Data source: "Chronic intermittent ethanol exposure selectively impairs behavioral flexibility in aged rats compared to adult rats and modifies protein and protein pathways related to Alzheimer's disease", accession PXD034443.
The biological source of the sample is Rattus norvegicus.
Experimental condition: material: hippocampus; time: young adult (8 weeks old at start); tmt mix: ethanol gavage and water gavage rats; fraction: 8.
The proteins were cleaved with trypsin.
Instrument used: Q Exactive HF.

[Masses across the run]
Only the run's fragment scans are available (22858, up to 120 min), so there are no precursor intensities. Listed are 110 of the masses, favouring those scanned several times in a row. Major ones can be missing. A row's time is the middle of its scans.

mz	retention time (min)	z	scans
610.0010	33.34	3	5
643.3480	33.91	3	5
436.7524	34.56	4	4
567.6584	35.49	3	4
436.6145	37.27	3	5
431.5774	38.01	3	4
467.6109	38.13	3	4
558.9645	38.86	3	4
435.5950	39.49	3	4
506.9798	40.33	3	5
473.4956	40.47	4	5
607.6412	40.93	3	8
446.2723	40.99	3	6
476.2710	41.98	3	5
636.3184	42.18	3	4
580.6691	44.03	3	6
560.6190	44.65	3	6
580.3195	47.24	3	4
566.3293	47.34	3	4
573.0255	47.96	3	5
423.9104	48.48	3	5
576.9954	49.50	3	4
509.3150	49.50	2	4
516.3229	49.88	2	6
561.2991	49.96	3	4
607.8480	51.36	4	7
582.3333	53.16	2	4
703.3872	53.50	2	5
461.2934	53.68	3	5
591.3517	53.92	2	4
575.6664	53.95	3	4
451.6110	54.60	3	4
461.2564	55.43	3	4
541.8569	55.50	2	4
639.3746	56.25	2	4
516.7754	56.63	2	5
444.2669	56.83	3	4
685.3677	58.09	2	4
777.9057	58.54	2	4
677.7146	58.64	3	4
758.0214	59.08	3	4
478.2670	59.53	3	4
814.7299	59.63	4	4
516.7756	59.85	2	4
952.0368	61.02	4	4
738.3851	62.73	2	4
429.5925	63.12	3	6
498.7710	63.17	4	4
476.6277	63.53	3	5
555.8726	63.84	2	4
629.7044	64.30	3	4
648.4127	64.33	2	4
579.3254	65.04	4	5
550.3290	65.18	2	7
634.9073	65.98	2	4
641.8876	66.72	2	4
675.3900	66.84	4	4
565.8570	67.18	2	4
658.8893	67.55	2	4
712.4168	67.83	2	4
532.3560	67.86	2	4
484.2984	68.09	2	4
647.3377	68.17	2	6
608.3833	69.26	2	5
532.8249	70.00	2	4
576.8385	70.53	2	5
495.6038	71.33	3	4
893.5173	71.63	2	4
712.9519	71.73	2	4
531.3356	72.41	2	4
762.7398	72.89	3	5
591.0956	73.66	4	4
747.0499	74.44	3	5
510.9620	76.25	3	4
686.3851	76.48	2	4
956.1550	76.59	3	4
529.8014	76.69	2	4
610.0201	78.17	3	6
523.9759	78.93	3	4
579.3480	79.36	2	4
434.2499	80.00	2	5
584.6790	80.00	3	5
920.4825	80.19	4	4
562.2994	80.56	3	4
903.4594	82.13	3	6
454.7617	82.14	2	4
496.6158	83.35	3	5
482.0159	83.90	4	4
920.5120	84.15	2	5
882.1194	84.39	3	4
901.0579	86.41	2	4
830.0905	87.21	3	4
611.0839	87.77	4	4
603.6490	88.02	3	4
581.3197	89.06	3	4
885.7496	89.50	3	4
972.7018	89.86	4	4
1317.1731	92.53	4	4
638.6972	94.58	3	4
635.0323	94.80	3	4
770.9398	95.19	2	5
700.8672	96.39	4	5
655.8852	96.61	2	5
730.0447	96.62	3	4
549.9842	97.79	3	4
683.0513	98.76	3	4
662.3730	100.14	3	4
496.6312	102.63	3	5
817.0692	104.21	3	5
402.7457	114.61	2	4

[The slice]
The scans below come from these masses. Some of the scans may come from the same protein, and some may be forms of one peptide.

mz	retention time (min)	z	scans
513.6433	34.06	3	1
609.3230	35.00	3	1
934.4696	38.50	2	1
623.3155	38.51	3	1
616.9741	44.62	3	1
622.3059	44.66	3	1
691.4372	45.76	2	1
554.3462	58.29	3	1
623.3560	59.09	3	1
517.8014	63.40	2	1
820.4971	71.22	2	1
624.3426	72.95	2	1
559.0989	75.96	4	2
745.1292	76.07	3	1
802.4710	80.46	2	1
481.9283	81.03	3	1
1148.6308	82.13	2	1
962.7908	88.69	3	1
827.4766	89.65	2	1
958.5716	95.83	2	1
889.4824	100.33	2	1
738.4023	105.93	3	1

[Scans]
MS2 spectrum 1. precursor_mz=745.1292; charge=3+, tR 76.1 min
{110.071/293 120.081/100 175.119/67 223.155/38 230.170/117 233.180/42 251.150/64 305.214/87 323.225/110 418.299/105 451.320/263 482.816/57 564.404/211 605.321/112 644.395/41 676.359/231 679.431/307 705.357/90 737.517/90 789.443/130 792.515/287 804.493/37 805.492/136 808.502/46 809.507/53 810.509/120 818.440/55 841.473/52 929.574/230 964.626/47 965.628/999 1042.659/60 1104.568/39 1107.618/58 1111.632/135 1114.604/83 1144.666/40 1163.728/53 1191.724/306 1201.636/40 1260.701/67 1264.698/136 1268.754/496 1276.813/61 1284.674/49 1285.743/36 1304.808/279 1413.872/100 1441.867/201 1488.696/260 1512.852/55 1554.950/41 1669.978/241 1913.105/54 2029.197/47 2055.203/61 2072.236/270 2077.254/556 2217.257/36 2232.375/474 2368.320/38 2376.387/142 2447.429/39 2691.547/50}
Proposed peptide: [TMTpro]-K[TMTpro]LDPELHLDIK[TMTpro]
Match confidence: near certain, 99%
Fragment matches: immonium H = 110.071; LH-CO internal = 223.155; LH internal = 251.150; whole tag = 305.214; y1 = 451.320; y2 = 564.404; b6-NH3++ = 644.395; y3 = 679.431; PELHLD internal = 705.357; b1 = 737.517; y4 = 792.515; y5 = 929.574; b3 = 965.628; y6 = 1042.659; a5 = 1163.728; b5 = 1191.724; y8 = 1268.754; a6 = 1276.813; b6 = 1304.808; a7 = 1413.872; b7 = 1441.867; b8 = 1554.950; b9 = 1669.978

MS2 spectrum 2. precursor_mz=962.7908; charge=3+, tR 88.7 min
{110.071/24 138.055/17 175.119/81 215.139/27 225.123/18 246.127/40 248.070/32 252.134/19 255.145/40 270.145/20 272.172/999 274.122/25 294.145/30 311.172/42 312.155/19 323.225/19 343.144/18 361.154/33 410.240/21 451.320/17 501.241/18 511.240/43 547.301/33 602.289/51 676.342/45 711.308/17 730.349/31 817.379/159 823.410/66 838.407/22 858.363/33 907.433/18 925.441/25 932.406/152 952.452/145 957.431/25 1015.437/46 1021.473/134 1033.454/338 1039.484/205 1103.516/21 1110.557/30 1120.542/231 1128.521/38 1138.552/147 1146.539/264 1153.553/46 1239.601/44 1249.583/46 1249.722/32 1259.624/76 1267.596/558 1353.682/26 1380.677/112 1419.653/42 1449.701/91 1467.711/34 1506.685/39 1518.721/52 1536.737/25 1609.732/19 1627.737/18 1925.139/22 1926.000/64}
Proposed peptide: NPVVHEFESVELSC[Carbamidomethyl]IITDSQTNDPR
Match confidence: near certain, 99%
Fragment matches: immonium H = 110.071; y1 = 175.119; IT internal = 215.139; C[Carbamidomethyl]I-CO internal = 246.127; SC[Carbamidomethyl] internal = 248.070; y2-NH3 = 255.145; y2 = 272.172; C[Carbamidomethyl]I internal = 274.122; b3-NH3 = 294.145; b3 = 311.172; LSC[Carbamidomethyl]-H2O internal = 343.144; LSC[Carbamidomethyl] internal = 361.154; b4 = 410.240; y4 = 501.241; b9-H2O++ = 511.240; b5 = 547.301; y5 = 602.289; b6 = 676.342; y6 = 730.349; y7 = 817.379; b7 = 823.410; y8 = 932.406; b8 = 952.452; y9-H2O = 1015.437; b9-H2O = 1021.473; y9 = 1033.454; b9 = 1039.484; a10 = 1110.557; b10-H2O = 1120.542; y10-H2O = 1128.521; b10 = 1138.552; y10 = 1146.539; a11 = 1239.601; b11-H2O = 1249.583; y11 = 1259.624; b11 = 1267.596; b12 = 1380.677; y12 = 1419.653; b13-H2O = 1449.701; b13 = 1467.711; y13 = 1506.685; b14-H2O = 1609.732; b14 = 1627.737

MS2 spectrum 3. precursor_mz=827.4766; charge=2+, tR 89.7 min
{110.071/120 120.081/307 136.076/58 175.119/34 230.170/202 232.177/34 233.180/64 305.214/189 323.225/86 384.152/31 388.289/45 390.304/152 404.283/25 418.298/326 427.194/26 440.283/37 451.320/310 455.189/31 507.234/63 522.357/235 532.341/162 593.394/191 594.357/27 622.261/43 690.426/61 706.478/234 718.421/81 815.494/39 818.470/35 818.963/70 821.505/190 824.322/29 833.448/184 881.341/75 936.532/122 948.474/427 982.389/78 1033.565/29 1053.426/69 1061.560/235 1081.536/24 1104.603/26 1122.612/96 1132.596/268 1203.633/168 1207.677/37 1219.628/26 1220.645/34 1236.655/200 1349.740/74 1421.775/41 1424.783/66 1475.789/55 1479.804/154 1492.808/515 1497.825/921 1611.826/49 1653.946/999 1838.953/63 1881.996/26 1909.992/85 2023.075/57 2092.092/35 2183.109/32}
Proposed peptide: [TMTpro]-INWDDLAAK[TMTpro]
Match confidence: near certain, 99%
Fragment matches: whole tag = 305.214; a1 = 390.304; b1 = 418.298; y1 = 451.320; y2 = 522.357; b2 = 532.341; y3 = 593.394; a3 = 690.426; y4 = 706.478; b3 = 718.421; prec-H2O++ = 818.470; prec-NH3++ = 818.963; y5 = 821.505; b4 = 833.448; y6 = 936.532; b5 = 948.474; a6 = 1033.565; b6 = 1061.560; y7-H2O = 1104.603; y7 = 1122.612; b7 = 1132.596; b8 = 1203.633; y8-NH3 = 1219.628; y8 = 1236.655; prec = 1653.946

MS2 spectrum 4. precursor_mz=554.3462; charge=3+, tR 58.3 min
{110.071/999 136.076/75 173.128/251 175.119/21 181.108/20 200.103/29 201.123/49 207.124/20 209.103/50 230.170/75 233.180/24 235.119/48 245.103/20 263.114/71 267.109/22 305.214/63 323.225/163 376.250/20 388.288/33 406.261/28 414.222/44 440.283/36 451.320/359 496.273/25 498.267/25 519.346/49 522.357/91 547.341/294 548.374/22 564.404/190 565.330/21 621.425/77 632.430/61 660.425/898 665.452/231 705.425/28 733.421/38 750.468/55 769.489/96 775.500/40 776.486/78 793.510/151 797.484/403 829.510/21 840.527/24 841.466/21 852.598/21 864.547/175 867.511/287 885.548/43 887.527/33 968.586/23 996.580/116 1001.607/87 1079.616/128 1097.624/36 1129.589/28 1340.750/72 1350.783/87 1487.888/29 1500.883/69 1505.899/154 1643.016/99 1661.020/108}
Proposed peptide: [TMTpro]-EILHAQTLK[TMTpro]
Match confidence: near certain, 99%
Fragment matches: immonium H = 110.071; HA-CO internal = 181.108; AQ internal = 200.103; HA internal = 209.103; whole tag = 305.214; a1 = 406.261; y1 = 451.320; a2 = 519.346; b2 = 547.341; y2 = 564.404; a3 = 632.430; b3 = 660.425; y3 = 665.452; a4 = 769.489; y4-H2O = 775.500; y4-NH3 = 776.486; y4 = 793.510; b4 = 797.484; y5 = 864.547; a6 = 968.586; b6 = 996.580; y6 = 1001.607; b7-H2O = 1079.616; b7 = 1097.624; prec = 1661.020

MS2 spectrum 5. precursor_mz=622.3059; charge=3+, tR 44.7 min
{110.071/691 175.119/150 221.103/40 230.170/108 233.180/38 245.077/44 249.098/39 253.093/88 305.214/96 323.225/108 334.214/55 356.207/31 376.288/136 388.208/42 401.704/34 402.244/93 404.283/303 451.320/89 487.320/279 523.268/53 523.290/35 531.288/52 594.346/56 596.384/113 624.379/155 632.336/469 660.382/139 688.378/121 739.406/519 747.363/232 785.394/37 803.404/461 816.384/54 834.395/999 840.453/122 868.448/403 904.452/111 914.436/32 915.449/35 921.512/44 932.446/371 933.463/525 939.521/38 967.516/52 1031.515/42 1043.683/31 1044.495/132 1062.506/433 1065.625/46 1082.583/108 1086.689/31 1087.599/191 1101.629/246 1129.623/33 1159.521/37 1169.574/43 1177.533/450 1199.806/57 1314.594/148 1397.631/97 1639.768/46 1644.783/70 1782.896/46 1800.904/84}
Proposed peptide: [TMTpro]-VM[Oxidation]HDEVSDTENIR
Match confidence: near certain, 99%
Fragment matches: immonium H = 110.071; y1 = 175.119; DE internal = 245.077; HD internal = 253.093; whole tag = 305.214; a1 = 376.288; y3 = 402.244; b1 = 404.283; b2-CH4SO = 487.320; y4 = 531.288; b3-CH4SO = 624.379; y5 = 632.336; a3 = 660.382; b3 = 688.378; b4-CH4SO = 739.406; y6 = 747.363; b4-H2O = 785.394; b4 = 803.404; y7-H2O = 816.384; y7 = 834.395; b5-CH4SO = 868.448; a5 = 904.452; b5-H2O = 914.436; y8-H2O = 915.449; b5 = 932.446; y8 = 933.463; b6-CH4SO = 967.516; b6 = 1031.515; y9-H2O = 1044.495; y9 = 1062.506; y10-H2O = 1159.521; b8-CH4SO = 1169.574; y10 = 1177.533; y11 = 1314.594; y12-CH4SO = 1397.631

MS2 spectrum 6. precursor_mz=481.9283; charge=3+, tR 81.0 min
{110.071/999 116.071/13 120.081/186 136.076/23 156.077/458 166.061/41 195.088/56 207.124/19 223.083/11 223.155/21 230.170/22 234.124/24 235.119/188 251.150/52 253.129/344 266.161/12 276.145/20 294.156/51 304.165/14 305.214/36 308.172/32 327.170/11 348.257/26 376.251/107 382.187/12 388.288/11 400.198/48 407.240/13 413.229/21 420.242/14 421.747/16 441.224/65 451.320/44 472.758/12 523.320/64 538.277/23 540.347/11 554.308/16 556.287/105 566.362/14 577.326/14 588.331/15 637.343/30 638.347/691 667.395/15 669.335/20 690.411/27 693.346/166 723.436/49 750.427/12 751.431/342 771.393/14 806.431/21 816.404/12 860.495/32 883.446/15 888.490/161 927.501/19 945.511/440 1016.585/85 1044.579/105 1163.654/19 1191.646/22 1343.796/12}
Proposed peptide: [TMTpro]-AFDLHGVFPH
Match confidence: near certain, 99%
Fragment matches: immonium H = 110.071; immonium F = 120.081; y1 = 156.077; HG internal = 195.088; LH-CO internal = 223.155; y2-H2O = 235.119; LH internal = 251.150; y2 = 253.129; HGV internal = 294.156; GVF internal = 304.165; whole tag = 305.214; LHG internal = 308.172; a1 = 348.257; b1 = 376.251; y3-H2O = 382.187; y3 = 400.198; LHGV internal = 407.240; HGVF internal = 441.224; b2 = 523.320; y5 = 556.287; b3 = 638.347; y6 = 693.346; a4 = 723.436; b4 = 751.431; y7 = 806.431; a5 = 860.495; b5 = 888.490; b6-H2O = 927.501; b6 = 945.511; a7 = 1016.585; b7 = 1044.579; a8 = 1163.654; b8 = 1191.646

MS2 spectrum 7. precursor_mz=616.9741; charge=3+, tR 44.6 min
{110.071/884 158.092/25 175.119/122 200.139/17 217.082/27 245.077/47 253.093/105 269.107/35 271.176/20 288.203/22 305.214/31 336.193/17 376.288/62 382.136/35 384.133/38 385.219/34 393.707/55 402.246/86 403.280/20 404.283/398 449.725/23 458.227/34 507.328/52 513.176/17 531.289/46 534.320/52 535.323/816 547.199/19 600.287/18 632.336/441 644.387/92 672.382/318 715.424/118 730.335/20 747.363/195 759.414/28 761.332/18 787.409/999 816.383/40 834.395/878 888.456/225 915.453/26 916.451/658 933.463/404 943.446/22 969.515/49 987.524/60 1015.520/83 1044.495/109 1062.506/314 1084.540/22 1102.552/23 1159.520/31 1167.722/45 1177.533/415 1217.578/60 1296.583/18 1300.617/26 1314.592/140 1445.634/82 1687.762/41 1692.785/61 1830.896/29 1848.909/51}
Against scan 5, this peptide measures about 16.00 Da lighter. Recurring here: scan 5's y4, y5, y6, y7, y8, y9, y10 and y11. Moved by the same mass: that scan's b3 to 672.382, b4 to 787.409, b5 to 916.451, b6 to 1015.520.
Proposed peptide: [TMTpro]-VMHDEVSDTENIR
Match confidence: near certain, 99%
Fragment matches: immonium H = 110.071; y1-NH3 = 158.092; y1 = 175.119; DT internal = 217.082; DE internal = 245.077; HD internal = 253.093; MH internal = 269.107; y2-NH3 = 271.176; y2 = 288.203; whole tag = 305.214; a1 = 376.288; HDE internal = 382.136; MHD internal = 384.133; y3-NH3 = 385.219; y3 = 402.246; b1 = 404.283; b5-H2O++ = 449.725; y8-H2O++ = 458.227; a2 = 507.328; MHDE internal = 513.176; y4 = 531.289; b2 = 535.323; b8-H2O++ = 600.287; y5 = 632.336; a3 = 644.387; b3 = 672.382; y6-NH3 = 730.335; y6 = 747.363; a4 = 759.414; b4 = 787.409; y7-H2O = 816.383; y7 = 834.395; a5 = 888.456; y8-H2O = 915.453; b5 = 916.451; y8 = 933.463; a6 = 987.524; b6 = 1015.520; y9-H2O = 1044.495; y9 = 1062.506; b7-H2O = 1084.540; b7 = 1102.552; y10-H2O = 1159.520; y10 = 1177.533; b8 = 1217.578; y11-H2O = 1296.583; b9-H2O = 1300.617; y11 = 1314.592; y12 = 1445.634; prec = 1848.909

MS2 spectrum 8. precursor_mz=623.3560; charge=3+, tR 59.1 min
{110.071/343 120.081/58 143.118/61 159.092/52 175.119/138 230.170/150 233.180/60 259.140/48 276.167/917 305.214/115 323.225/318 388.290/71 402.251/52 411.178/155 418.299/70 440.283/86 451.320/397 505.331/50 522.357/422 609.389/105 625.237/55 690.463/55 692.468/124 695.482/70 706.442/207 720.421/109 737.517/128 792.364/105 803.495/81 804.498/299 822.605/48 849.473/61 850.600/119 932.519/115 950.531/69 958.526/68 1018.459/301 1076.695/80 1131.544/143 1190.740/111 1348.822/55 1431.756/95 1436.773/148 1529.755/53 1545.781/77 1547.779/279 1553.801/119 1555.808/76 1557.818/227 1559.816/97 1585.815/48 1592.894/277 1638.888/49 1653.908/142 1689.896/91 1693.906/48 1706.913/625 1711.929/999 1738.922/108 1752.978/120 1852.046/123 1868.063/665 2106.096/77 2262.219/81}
Proposed peptide: [TMTpro]-K[TMTpro]LPENWTDTR
Match confidence: near certain, 99%
Fragment matches: immonium W = 159.092; y1 = 175.119; y2-NH3 = 259.140; y2 = 276.167; whole tag = 305.214; b1 = 737.517; y6 = 792.364; a2 = 822.605; b2 = 850.600; y8 = 1018.459; b4 = 1076.695; y9 = 1131.544; b5 = 1190.740; b8 = 1592.894; prec = 1868.063

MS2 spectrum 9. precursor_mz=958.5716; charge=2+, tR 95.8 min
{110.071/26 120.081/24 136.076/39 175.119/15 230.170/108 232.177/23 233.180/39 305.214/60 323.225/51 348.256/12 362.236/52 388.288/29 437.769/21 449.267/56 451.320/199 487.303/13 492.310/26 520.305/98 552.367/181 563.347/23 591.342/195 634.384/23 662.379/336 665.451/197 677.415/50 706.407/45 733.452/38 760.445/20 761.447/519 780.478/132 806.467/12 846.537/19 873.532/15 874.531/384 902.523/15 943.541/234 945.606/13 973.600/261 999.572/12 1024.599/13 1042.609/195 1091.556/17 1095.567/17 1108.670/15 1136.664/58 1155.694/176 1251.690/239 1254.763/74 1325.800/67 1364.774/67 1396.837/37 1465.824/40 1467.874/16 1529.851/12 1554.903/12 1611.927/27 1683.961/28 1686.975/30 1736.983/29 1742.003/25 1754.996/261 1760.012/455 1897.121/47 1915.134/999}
Proposed peptide: [TMTpro]-GSAAAVIVYDITK[TMTpro]
Match confidence: near certain, 99%
Fragment matches: immonium Y = 136.076; whole tag = 305.214; b1 = 362.236; b2 = 449.267; y1 = 451.320; a3 = 492.310; b3 = 520.305; y2 = 552.367; a4 = 563.347; b4 = 591.342; a5 = 634.384; b5 = 662.379; y3 = 665.451; a6 = 733.452; b6 = 761.447; y4 = 780.478; a7 = 846.537; b7 = 874.531; y5 = 943.541; a8 = 945.606; b8 = 973.600; y6-H2O = 1024.599; y6 = 1042.609; a9 = 1108.670; b9 = 1136.664; y7 = 1155.694; b10 = 1251.690; y8 = 1254.763; y9 = 1325.800; b11 = 1364.774; y10 = 1396.837; b12 = 1465.824; y11 = 1467.874; y12 = 1554.903

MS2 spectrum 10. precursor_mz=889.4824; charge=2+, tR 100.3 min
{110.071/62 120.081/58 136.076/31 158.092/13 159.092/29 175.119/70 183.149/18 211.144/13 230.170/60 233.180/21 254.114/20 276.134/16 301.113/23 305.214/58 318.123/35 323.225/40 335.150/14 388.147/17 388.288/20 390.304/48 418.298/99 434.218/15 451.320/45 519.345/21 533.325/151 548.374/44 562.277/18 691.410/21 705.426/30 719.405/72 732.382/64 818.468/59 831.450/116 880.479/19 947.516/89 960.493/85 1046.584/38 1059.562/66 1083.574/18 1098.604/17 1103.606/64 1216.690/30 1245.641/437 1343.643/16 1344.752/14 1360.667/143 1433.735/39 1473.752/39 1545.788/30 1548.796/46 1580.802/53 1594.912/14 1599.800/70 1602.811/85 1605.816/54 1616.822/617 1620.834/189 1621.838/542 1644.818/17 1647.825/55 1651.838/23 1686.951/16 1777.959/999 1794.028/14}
Proposed peptide: [TMTpro]-LDWVEVGLQVC[Carbamidomethyl]R
Match confidence: near certain, 99%
Fragment matches: y1-NH3 = 158.092; immonium W = 159.092; y1 = 175.119; whole tag = 305.214; y2-NH3 = 318.123; y2 = 335.150; a1 = 390.304; b1 = 418.298; y3 = 434.218; b2 = 533.325; y4 = 562.277; a3 = 691.410; b3 = 719.405; y6 = 732.382; b4 = 818.468; y7 = 831.450; prec-H2O++ = 880.479; b5 = 947.516; y8 = 960.493; b6 = 1046.584; y9 = 1059.562; b7 = 1103.606; b8 = 1216.690; y10 = 1245.641; y11-NH3 = 1343.643; b9 = 1344.752; y11 = 1360.667; prec = 1777.959

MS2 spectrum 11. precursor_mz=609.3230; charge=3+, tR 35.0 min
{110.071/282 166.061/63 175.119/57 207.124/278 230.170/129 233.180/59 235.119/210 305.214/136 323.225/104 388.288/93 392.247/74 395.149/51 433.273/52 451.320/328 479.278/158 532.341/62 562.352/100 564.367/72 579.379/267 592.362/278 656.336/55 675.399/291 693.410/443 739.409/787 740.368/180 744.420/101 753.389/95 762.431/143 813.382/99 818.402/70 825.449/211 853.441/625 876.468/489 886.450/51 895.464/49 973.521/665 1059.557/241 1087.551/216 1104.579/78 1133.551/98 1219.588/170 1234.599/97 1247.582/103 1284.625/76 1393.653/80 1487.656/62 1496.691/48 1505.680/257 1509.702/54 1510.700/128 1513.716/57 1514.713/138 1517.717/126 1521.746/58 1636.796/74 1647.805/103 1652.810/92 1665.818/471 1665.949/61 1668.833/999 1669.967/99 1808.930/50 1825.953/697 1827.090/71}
Proposed peptide: [TMTpro]-SSLTC[Carbamidomethyl]PHC[Carbamidomethyl]QK[TMTpro]
Match confidence: near certain, 99%
Fragment matches: immonium H = 110.071; PH-CO internal = 207.124; PH internal = 235.119; whole tag = 305.214; b1 = 392.247; C[Carbamidomethyl]PH internal = 395.149; y1 = 451.320; b2 = 479.278; y2-NH3 = 562.352; a3 = 564.367; y2 = 579.379; b3 = 592.362; b4-H2O = 675.399; b4 = 693.410; y3 = 739.409; a5 = 825.449; b5 = 853.441; y4 = 876.468; y5 = 973.521; a7 = 1059.557; b7 = 1087.551; y6 = 1133.551; a8 = 1219.588; y7 = 1234.599; b8 = 1247.582; prec = 1825.953

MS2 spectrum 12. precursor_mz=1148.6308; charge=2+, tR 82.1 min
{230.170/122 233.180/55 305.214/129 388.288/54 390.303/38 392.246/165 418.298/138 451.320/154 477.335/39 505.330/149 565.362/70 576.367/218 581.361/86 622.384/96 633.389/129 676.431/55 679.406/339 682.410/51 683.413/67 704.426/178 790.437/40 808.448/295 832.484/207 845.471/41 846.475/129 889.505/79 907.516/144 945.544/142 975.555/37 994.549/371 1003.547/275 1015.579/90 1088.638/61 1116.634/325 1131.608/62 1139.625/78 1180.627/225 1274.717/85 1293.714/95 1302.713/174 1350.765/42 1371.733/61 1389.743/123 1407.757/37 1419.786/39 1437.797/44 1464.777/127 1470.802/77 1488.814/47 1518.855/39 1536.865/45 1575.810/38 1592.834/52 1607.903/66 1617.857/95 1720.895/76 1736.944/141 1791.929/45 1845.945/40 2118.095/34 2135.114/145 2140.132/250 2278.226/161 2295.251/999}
Proposed peptide: [TMTpro]-SLAGAQGNLWSVEGGNK[TMTpro]
Match confidence: near certain, 99%
Fragment matches: whole tag = 305.214; b1 = 392.246; y1 = 451.320; a2 = 477.335; b2 = 505.330; y2 = 565.362; b3 = 576.367; y3 = 622.384; b4 = 633.389; a5 = 676.431; y4 = 679.406; b5 = 704.426; y5-H2O = 790.437; y5 = 808.448; b6 = 832.484; b7 = 889.505; y6 = 907.516; a8 = 975.555; y7 = 994.549; b8 = 1003.547; a9 = 1088.638; b9 = 1116.634; prec-H2O++ = 1139.625; y8 = 1180.627; a10 = 1274.717; y9 = 1293.714; b10 = 1302.713; b11-H2O = 1371.733; b11 = 1389.743; y10 = 1407.757; y11 = 1464.777; b12-H2O = 1470.802; b12 = 1488.814; y12-NH3 = 1575.810; y12 = 1592.834; b13 = 1617.857; y14 = 1720.895; y15 = 1791.929; b16 = 1845.945

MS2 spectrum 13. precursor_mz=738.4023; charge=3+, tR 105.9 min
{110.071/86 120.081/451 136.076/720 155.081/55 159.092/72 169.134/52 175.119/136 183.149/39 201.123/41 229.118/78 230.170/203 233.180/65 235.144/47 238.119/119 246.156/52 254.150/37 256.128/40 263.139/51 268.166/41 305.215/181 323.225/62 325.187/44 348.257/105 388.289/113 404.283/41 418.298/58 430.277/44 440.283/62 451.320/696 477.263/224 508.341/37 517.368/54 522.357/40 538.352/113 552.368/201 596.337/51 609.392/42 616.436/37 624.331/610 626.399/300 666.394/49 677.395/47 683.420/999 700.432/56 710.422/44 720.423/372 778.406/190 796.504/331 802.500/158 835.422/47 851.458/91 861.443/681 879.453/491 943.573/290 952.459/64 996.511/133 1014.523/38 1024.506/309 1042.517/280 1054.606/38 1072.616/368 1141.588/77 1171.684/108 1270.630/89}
Proposed peptide: [TMTpro]-GDFPGTYVEFLGPVALAR
Match confidence: near certain, 99%
Fragment matches: immonium F = 120.081; immonium Y = 136.076; PG internal = 155.081; y1 = 175.119; VE-CO internal = 201.123; VE internal = 229.118; YV-CO internal = 235.144; PGT-H2O internal = 238.119; y2 = 246.156; GPV internal = 254.150; PGT internal = 256.128; YV internal = 263.139; LGP internal = 268.166; whole tag = 305.215; GPVA internal = 325.187; y4 = 430.277; b2 = 477.263; a3 = 596.337; b3 = 624.331; y6 = 626.399; y7-NH3 = 666.394; y7 = 683.420; b5 = 778.406; y8 = 796.504; a6 = 851.458; b6-H2O = 861.443; b6 = 879.453; y9 = 943.573; a7 = 1014.523; b7-H2O = 1024.506; b7 = 1042.517; y10-H2O = 1054.606; y10 = 1072.616; b8 = 1141.588; y11 = 1171.684; b9 = 1270.630

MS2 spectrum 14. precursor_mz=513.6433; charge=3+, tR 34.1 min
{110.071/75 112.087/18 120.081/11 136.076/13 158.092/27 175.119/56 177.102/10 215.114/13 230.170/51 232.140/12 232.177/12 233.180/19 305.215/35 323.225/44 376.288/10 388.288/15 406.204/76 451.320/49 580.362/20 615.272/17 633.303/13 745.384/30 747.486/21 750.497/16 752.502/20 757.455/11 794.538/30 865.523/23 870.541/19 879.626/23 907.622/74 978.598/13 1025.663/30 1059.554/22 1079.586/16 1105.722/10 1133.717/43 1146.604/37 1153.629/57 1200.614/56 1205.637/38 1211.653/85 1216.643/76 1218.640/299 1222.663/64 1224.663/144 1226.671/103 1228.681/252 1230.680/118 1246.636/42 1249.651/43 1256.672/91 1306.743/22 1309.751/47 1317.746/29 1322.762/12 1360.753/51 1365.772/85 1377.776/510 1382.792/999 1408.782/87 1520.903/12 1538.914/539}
Proposed peptide: [TMTpro]-GK[TMTpro]LPESSGR
Match confidence: very likely, 90%
Fragment matches: immonium R-NH3 = 112.087; y1-NH3 = 158.092; y1 = 175.119; y2-NH3 = 215.114; y2 = 232.140; whole tag = 305.215; y4 = 406.204; y6-NH3 = 615.272; y7 = 745.384; b2 = 794.538; a3 = 879.626; b3 = 907.622; a5 = 1105.722; b5 = 1133.717; prec = 1538.914

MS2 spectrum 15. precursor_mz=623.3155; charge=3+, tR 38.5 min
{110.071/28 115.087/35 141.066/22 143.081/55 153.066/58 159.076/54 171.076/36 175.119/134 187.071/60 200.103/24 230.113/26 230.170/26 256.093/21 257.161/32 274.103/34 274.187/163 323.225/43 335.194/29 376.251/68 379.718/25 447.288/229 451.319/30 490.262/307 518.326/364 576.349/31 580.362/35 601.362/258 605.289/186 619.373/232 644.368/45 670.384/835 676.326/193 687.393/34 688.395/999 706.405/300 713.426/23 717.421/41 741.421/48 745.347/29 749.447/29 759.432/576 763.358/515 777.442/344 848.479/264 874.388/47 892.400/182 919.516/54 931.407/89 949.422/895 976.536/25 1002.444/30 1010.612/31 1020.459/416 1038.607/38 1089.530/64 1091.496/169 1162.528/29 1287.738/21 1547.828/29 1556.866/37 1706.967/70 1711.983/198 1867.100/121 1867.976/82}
Proposed peptide: [TMTpro]-AAATSAAAGESADSEVR
Match confidence: near certain, 99%
Fragment matches: AA-CO internal = 115.087; SA-H2O internal = 141.066; AA internal = 143.081; SA internal = 159.076; y1 = 175.119; GE internal = 187.071; AAG internal = 200.103; SAA internal = 230.113; GES-H2O internal = 256.093; y2-NH3 = 257.161; GES internal = 274.103; y2 = 274.187; b1 = 376.251; b2 = 447.288; y4 = 490.262; b3 = 518.326; b4-H2O = 601.362; y5 = 605.289; b4 = 619.373; y6 = 676.326; b5-H2O = 688.395; b5 = 706.405; y7-H2O = 745.347; a6 = 749.447; b6-H2O = 759.432; y7 = 763.358; b6 = 777.442; b7 = 848.479; y8-H2O = 874.388; y8 = 892.400; b8 = 919.516; y9-H2O = 931.407; y9 = 949.422; b9 = 976.536; y10-H2O = 1002.444; y10 = 1020.459; y11 = 1091.496; y12 = 1162.528

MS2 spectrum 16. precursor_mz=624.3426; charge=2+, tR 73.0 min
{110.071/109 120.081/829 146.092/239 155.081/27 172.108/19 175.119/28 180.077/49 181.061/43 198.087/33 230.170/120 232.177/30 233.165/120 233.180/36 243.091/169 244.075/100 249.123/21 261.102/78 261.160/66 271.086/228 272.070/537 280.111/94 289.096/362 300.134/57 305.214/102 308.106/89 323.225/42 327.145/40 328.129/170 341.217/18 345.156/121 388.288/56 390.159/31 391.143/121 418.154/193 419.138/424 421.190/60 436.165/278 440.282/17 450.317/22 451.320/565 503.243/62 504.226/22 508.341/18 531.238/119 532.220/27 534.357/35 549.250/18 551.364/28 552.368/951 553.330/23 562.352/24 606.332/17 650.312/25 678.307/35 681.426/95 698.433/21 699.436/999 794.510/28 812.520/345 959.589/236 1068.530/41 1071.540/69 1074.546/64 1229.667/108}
Proposed peptide: QC[Carbamidomethyl]FLFTK[TMTpro]
Match confidence: near certain, 99%
Fragment matches: immonium F = 120.081; FL-CO internal = 233.165; FT internal = 249.123; a2 = 261.102; FL internal = 261.160; b2-H2O = 271.086; b2-NH3 = 272.070; C[Carbamidomethyl]F-CO internal = 280.111; b2 = 289.096; whole tag = 305.214; C[Carbamidomethyl]F internal = 308.106; b3-H2O = 418.154; b3-NH3 = 419.138; C[Carbamidomethyl]FL internal = 421.190; b3 = 436.165; y1 = 451.320; b4-H2O = 531.238; b4-NH3 = 532.220; y2-H2O = 534.357; b4 = 549.250; y2 = 552.368; b5-H2O = 678.307; y3-H2O = 681.426; y3 = 699.436; y4-H2O = 794.510; y4 = 812.520; y5 = 959.589

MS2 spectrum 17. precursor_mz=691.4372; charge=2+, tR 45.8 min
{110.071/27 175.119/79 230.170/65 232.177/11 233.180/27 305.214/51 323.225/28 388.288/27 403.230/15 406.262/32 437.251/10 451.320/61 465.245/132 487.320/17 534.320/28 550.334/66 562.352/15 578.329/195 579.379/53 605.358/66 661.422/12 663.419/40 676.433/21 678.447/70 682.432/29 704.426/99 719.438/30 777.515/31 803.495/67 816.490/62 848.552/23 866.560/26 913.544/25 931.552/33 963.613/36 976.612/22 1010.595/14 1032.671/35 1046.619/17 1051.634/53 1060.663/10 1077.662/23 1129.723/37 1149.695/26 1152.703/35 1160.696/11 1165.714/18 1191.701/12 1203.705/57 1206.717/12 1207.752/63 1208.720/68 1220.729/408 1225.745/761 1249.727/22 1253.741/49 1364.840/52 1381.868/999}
Proposed peptide: [TMTpro]-TQAVVQK[TMTpro]
Match confidence: near certain, 99%
Fragment matches: whole tag = 305.214; b1 = 406.262; y1 = 451.320; b2 = 534.320; y2-NH3 = 562.352; y2 = 579.379; b3 = 605.358; y3-NH3 = 661.422; a4 = 676.433; y3 = 678.447; prec-H2O++ = 682.432; b4 = 704.426; y4 = 777.515; b5 = 803.495; y5 = 848.552; b6-H2O = 913.544; b6 = 931.552; y6 = 976.612; prec = 1381.868

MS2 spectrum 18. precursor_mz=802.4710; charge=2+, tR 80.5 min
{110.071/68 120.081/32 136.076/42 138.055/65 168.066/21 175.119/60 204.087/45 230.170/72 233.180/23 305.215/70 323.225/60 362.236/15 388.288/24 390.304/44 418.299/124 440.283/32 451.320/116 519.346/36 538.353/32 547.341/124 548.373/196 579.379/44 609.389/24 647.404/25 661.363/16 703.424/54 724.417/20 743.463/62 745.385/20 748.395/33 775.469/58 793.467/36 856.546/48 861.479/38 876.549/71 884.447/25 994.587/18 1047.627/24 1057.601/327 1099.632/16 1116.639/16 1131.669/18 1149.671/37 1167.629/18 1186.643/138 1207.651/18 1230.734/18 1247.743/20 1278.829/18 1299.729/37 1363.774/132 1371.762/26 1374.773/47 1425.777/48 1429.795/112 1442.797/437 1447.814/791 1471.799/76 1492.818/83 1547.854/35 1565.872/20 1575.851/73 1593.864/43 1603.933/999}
Proposed peptide: [TMTpro]-LEPVLSSSLAQR
Match confidence: near certain, 99%
Fragment matches: y1 = 175.119; whole tag = 305.215; a1 = 390.304; b1 = 418.299; a2 = 519.346; b2 = 547.341; y6 = 661.363; b4 = 743.463; y7 = 748.395; prec-H2O++ = 793.467; b5 = 856.546; y8 = 861.479; y10 = 1057.601; b8-H2O = 1099.632; y11 = 1186.643; b9 = 1230.734; prec = 1603.933

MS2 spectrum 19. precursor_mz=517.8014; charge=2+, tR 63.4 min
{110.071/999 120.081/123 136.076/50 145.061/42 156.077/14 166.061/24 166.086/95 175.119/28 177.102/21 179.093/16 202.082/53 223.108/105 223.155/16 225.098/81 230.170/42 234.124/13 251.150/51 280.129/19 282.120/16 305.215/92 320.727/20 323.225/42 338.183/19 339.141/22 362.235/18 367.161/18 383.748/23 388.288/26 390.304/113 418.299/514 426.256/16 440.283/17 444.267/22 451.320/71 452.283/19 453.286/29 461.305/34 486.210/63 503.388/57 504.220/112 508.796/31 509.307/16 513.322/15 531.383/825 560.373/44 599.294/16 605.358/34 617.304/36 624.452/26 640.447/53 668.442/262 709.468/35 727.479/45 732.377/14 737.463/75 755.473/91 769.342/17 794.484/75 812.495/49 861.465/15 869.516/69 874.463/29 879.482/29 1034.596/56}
Proposed peptide: [TMTpro]-ILHSGGF
Match confidence: likely, 70%
Other possibilities: [TMTpro]-ILSHGGF, long shot, 5%
The peaks leave doubt about the order of one residue pair.
Fragment matches, assuming the first: immonium H = 110.071; immonium F = 120.081; SG internal = 145.061; y1 = 166.086; SGG internal = 202.082; y2 = 223.108; LH-CO internal = 223.155; HS internal = 225.098; LH internal = 251.150; y3 = 280.129; HSG internal = 282.120; whole tag = 305.215; LHS internal = 338.183; HSGG internal = 339.141; y4 = 367.161; a1 = 390.304; b1 = 418.299; b6-H2O++ = 426.256; y5-H2O = 486.210; a2 = 503.388; y5 = 504.220; prec-H2O++ = 508.796; b2 = 531.383; y6-H2O = 599.294; y6 = 617.304; a3 = 640.447; b3 = 668.442; a4 = 727.479; b4-H2O = 737.463; b4 = 755.473; b5-H2O = 794.484; b5 = 812.495; b6 = 869.516; prec = 1034.596

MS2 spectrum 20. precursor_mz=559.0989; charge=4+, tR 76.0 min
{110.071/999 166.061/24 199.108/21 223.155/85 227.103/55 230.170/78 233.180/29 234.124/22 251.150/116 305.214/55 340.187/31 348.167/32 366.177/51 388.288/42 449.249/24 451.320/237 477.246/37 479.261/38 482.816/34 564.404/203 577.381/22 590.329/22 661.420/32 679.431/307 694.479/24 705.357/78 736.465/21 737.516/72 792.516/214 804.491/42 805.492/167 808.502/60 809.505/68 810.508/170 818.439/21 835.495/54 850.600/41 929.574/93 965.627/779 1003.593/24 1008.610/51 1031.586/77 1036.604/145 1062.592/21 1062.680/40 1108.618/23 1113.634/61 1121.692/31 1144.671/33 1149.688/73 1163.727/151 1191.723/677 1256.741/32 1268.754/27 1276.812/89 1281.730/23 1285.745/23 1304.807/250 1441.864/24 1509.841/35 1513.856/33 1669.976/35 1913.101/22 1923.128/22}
Same neutral mass as scan 1, in a different charge state and at about the same time. Recurring here: that scan's b7, b9, y1, y2, y3, y4, y5 and y8.
Proposed peptide: [TMTpro]-K[TMTpro]LDPELHLDIK[TMTpro]
Match confidence: near certain, 99%
Fragment matches: immonium H = 110.071; PE-CO internal = 199.108; LH-CO internal = 223.155; PE internal = 227.103; LH internal = 251.150; whole tag = 305.214; PEL internal = 340.187; HLD internal = 366.177; y1 = 451.320; PELH internal = 477.246; LHLD internal = 479.261; y2 = 564.404; PELHL internal = 590.329; y3-H2O = 661.420; y3 = 679.431; PELHLD internal = 705.357; b1 = 737.516; y4 = 792.516; b9++ = 835.495; b2 = 850.600; y5 = 929.574; b3 = 965.627; b4 = 1062.680; a5 = 1163.727; b5 = 1191.723; y8 = 1268.754; a6 = 1276.812; b6 = 1304.807; b7 = 1441.864; b9 = 1669.976

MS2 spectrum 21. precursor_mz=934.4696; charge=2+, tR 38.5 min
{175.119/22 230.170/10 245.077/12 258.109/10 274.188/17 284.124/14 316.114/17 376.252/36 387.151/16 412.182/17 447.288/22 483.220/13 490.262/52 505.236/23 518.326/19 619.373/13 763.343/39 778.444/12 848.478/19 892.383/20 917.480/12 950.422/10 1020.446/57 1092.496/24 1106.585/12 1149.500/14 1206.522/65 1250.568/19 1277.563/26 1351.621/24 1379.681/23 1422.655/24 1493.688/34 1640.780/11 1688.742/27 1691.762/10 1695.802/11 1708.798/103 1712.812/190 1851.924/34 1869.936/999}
Same neutral mass as scan 15, at another charge and at about the same time. Recurring here: scan 15's b1, b2, b3, b4, b7, y1, y2 and y4.
Proposed peptide: [TMTpro]-AAATSAAAGESADSEVR
Match confidence: very likely, 90%
Fragment matches: y1 = 175.119; y2 = 274.188; b1 = 376.252; b2 = 447.288; y4 = 490.262; b3 = 518.326; b4 = 619.373; b7 = 848.478

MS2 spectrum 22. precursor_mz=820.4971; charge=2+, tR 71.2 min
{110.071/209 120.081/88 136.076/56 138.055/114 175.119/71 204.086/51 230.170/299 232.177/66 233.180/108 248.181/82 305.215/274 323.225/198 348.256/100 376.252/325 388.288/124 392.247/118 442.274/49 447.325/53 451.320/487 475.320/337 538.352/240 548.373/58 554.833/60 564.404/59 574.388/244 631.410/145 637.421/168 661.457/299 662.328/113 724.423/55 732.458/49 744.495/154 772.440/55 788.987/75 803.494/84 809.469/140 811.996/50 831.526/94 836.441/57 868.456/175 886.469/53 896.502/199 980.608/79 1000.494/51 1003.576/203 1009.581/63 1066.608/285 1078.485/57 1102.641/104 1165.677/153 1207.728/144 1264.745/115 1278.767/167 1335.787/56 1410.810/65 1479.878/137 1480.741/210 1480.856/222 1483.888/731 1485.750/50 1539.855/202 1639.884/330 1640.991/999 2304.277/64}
Proposed peptide: [TMTpro]-AVVGLSGDVSK[TMTpro]
Match confidence: near certain, 99%
Fragment matches: whole tag = 305.215; a1 = 348.256; b1 = 376.252; a2 = 447.325; y1 = 451.320; b2 = 475.320; y2 = 538.352; b3 = 574.388; b4 = 631.410; y3 = 637.421; b5 = 744.495; y5 = 809.469; b6 = 831.526; y6 = 896.502; b8 = 1003.576; y7 = 1009.581; y8 = 1066.608; b9 = 1102.641; y9 = 1165.677; y10 = 1264.745
Another precursor seems to contribute: [TMTpro]-K[TMTpro]QDGAVAMEMQPLK[TMTpro], 3+, precursor 820.14. Ions: y2 = 564.404; y3 = 661.457; b3 = 980.608; b6 = 1207.728; b7 = 1278.767

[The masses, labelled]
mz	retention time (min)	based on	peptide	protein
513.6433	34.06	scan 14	[TMTpro]-GK[TMTpro]LPESSGR	Lama1
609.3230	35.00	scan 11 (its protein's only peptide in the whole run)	[TMTpro]-SSLTC[Carbamidomethyl]PHC[Carbamidomethyl]QK[TMTpro]	Usp31 (rests on one peptide)
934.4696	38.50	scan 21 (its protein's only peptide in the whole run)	[TMTpro]-AAATSAAAGESADSEVR	Pank2 (rests on one peptide)
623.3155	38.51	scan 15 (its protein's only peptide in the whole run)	[TMTpro]-AAATSAAAGESADSEVR	Pank2 (rests on one peptide)
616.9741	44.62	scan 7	[TMTpro]-VMHDEVSDTENIR	Rasgrf2
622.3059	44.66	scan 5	[TMTpro]-VM[Oxidation]HDEVSDTENIR	Rasgrf2
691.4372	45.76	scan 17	[TMTpro]-TQAVVQK[TMTpro]	Phldb1
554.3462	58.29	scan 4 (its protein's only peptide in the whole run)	[TMTpro]-EILHAQTLK[TMTpro]	Ralgps2 (rests on one peptide)
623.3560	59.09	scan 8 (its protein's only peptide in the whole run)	[TMTpro]-K[TMTpro]LPENWTDTR	Ldlrap1 (rests on one peptide)
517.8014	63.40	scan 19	[TMTpro]-ILHSGGF (uncertain)	-
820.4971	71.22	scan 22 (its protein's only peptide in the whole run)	[TMTpro]-AVVGLSGDVSK[TMTpro]	Vps8 (rests on one peptide)
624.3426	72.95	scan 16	QC[Carbamidomethyl]FLFTK[TMTpro]	Rasgrf2
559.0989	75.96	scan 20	[TMTpro]-K[TMTpro]LDPELHLDIK[TMTpro]	Ilf2
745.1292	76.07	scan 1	[TMTpro]-K[TMTpro]LDPELHLDIK[TMTpro]	Ilf2
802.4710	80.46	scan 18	[TMTpro]-LEPVLSSSLAQR	Rps6ka2
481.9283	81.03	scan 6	[TMTpro]-AFDLHGVFPH	Lama1
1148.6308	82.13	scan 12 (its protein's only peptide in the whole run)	[TMTpro]-SLAGAQGNLWSVEGGNK[TMTpro]	Pcyox1l (rests on one peptide)
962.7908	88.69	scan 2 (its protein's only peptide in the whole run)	NPVVHEFESVELSC[Carbamidomethyl]IITDSQTNDPR	Jam3 (rests on one peptide)
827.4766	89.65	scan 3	[TMTpro]-INWDDLAAK[TMTpro]	Rps6ka5
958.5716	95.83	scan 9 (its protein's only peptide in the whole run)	[TMTpro]-GSAAAVIVYDITK[TMTpro]	Rab31 (rests on one peptide)
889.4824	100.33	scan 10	[TMTpro]-LDWVEVGLQVC[Carbamidomethyl]R	Prpf8
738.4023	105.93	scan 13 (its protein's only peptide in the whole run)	[TMTpro]-GDFPGTYVEFLGPVALAR	Pik3r2 (rests on one peptide)

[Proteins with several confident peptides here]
- Scans 5, 7 and 16: 2 peptides of Ras-specific guanine nucleotide-releasing factor 2 (Rasgrf2, Q99JE4). These scans cover residues 425-437 and 494-500 of its 1190 residues.
- Scans 6 and 14: 2 peptides of Basement membrane-specific heparan sulfate proteoglycan core protein (Lama1, D4A409). These scans cover residues 1390-1398 and 3067-3076 of its 3083 residues.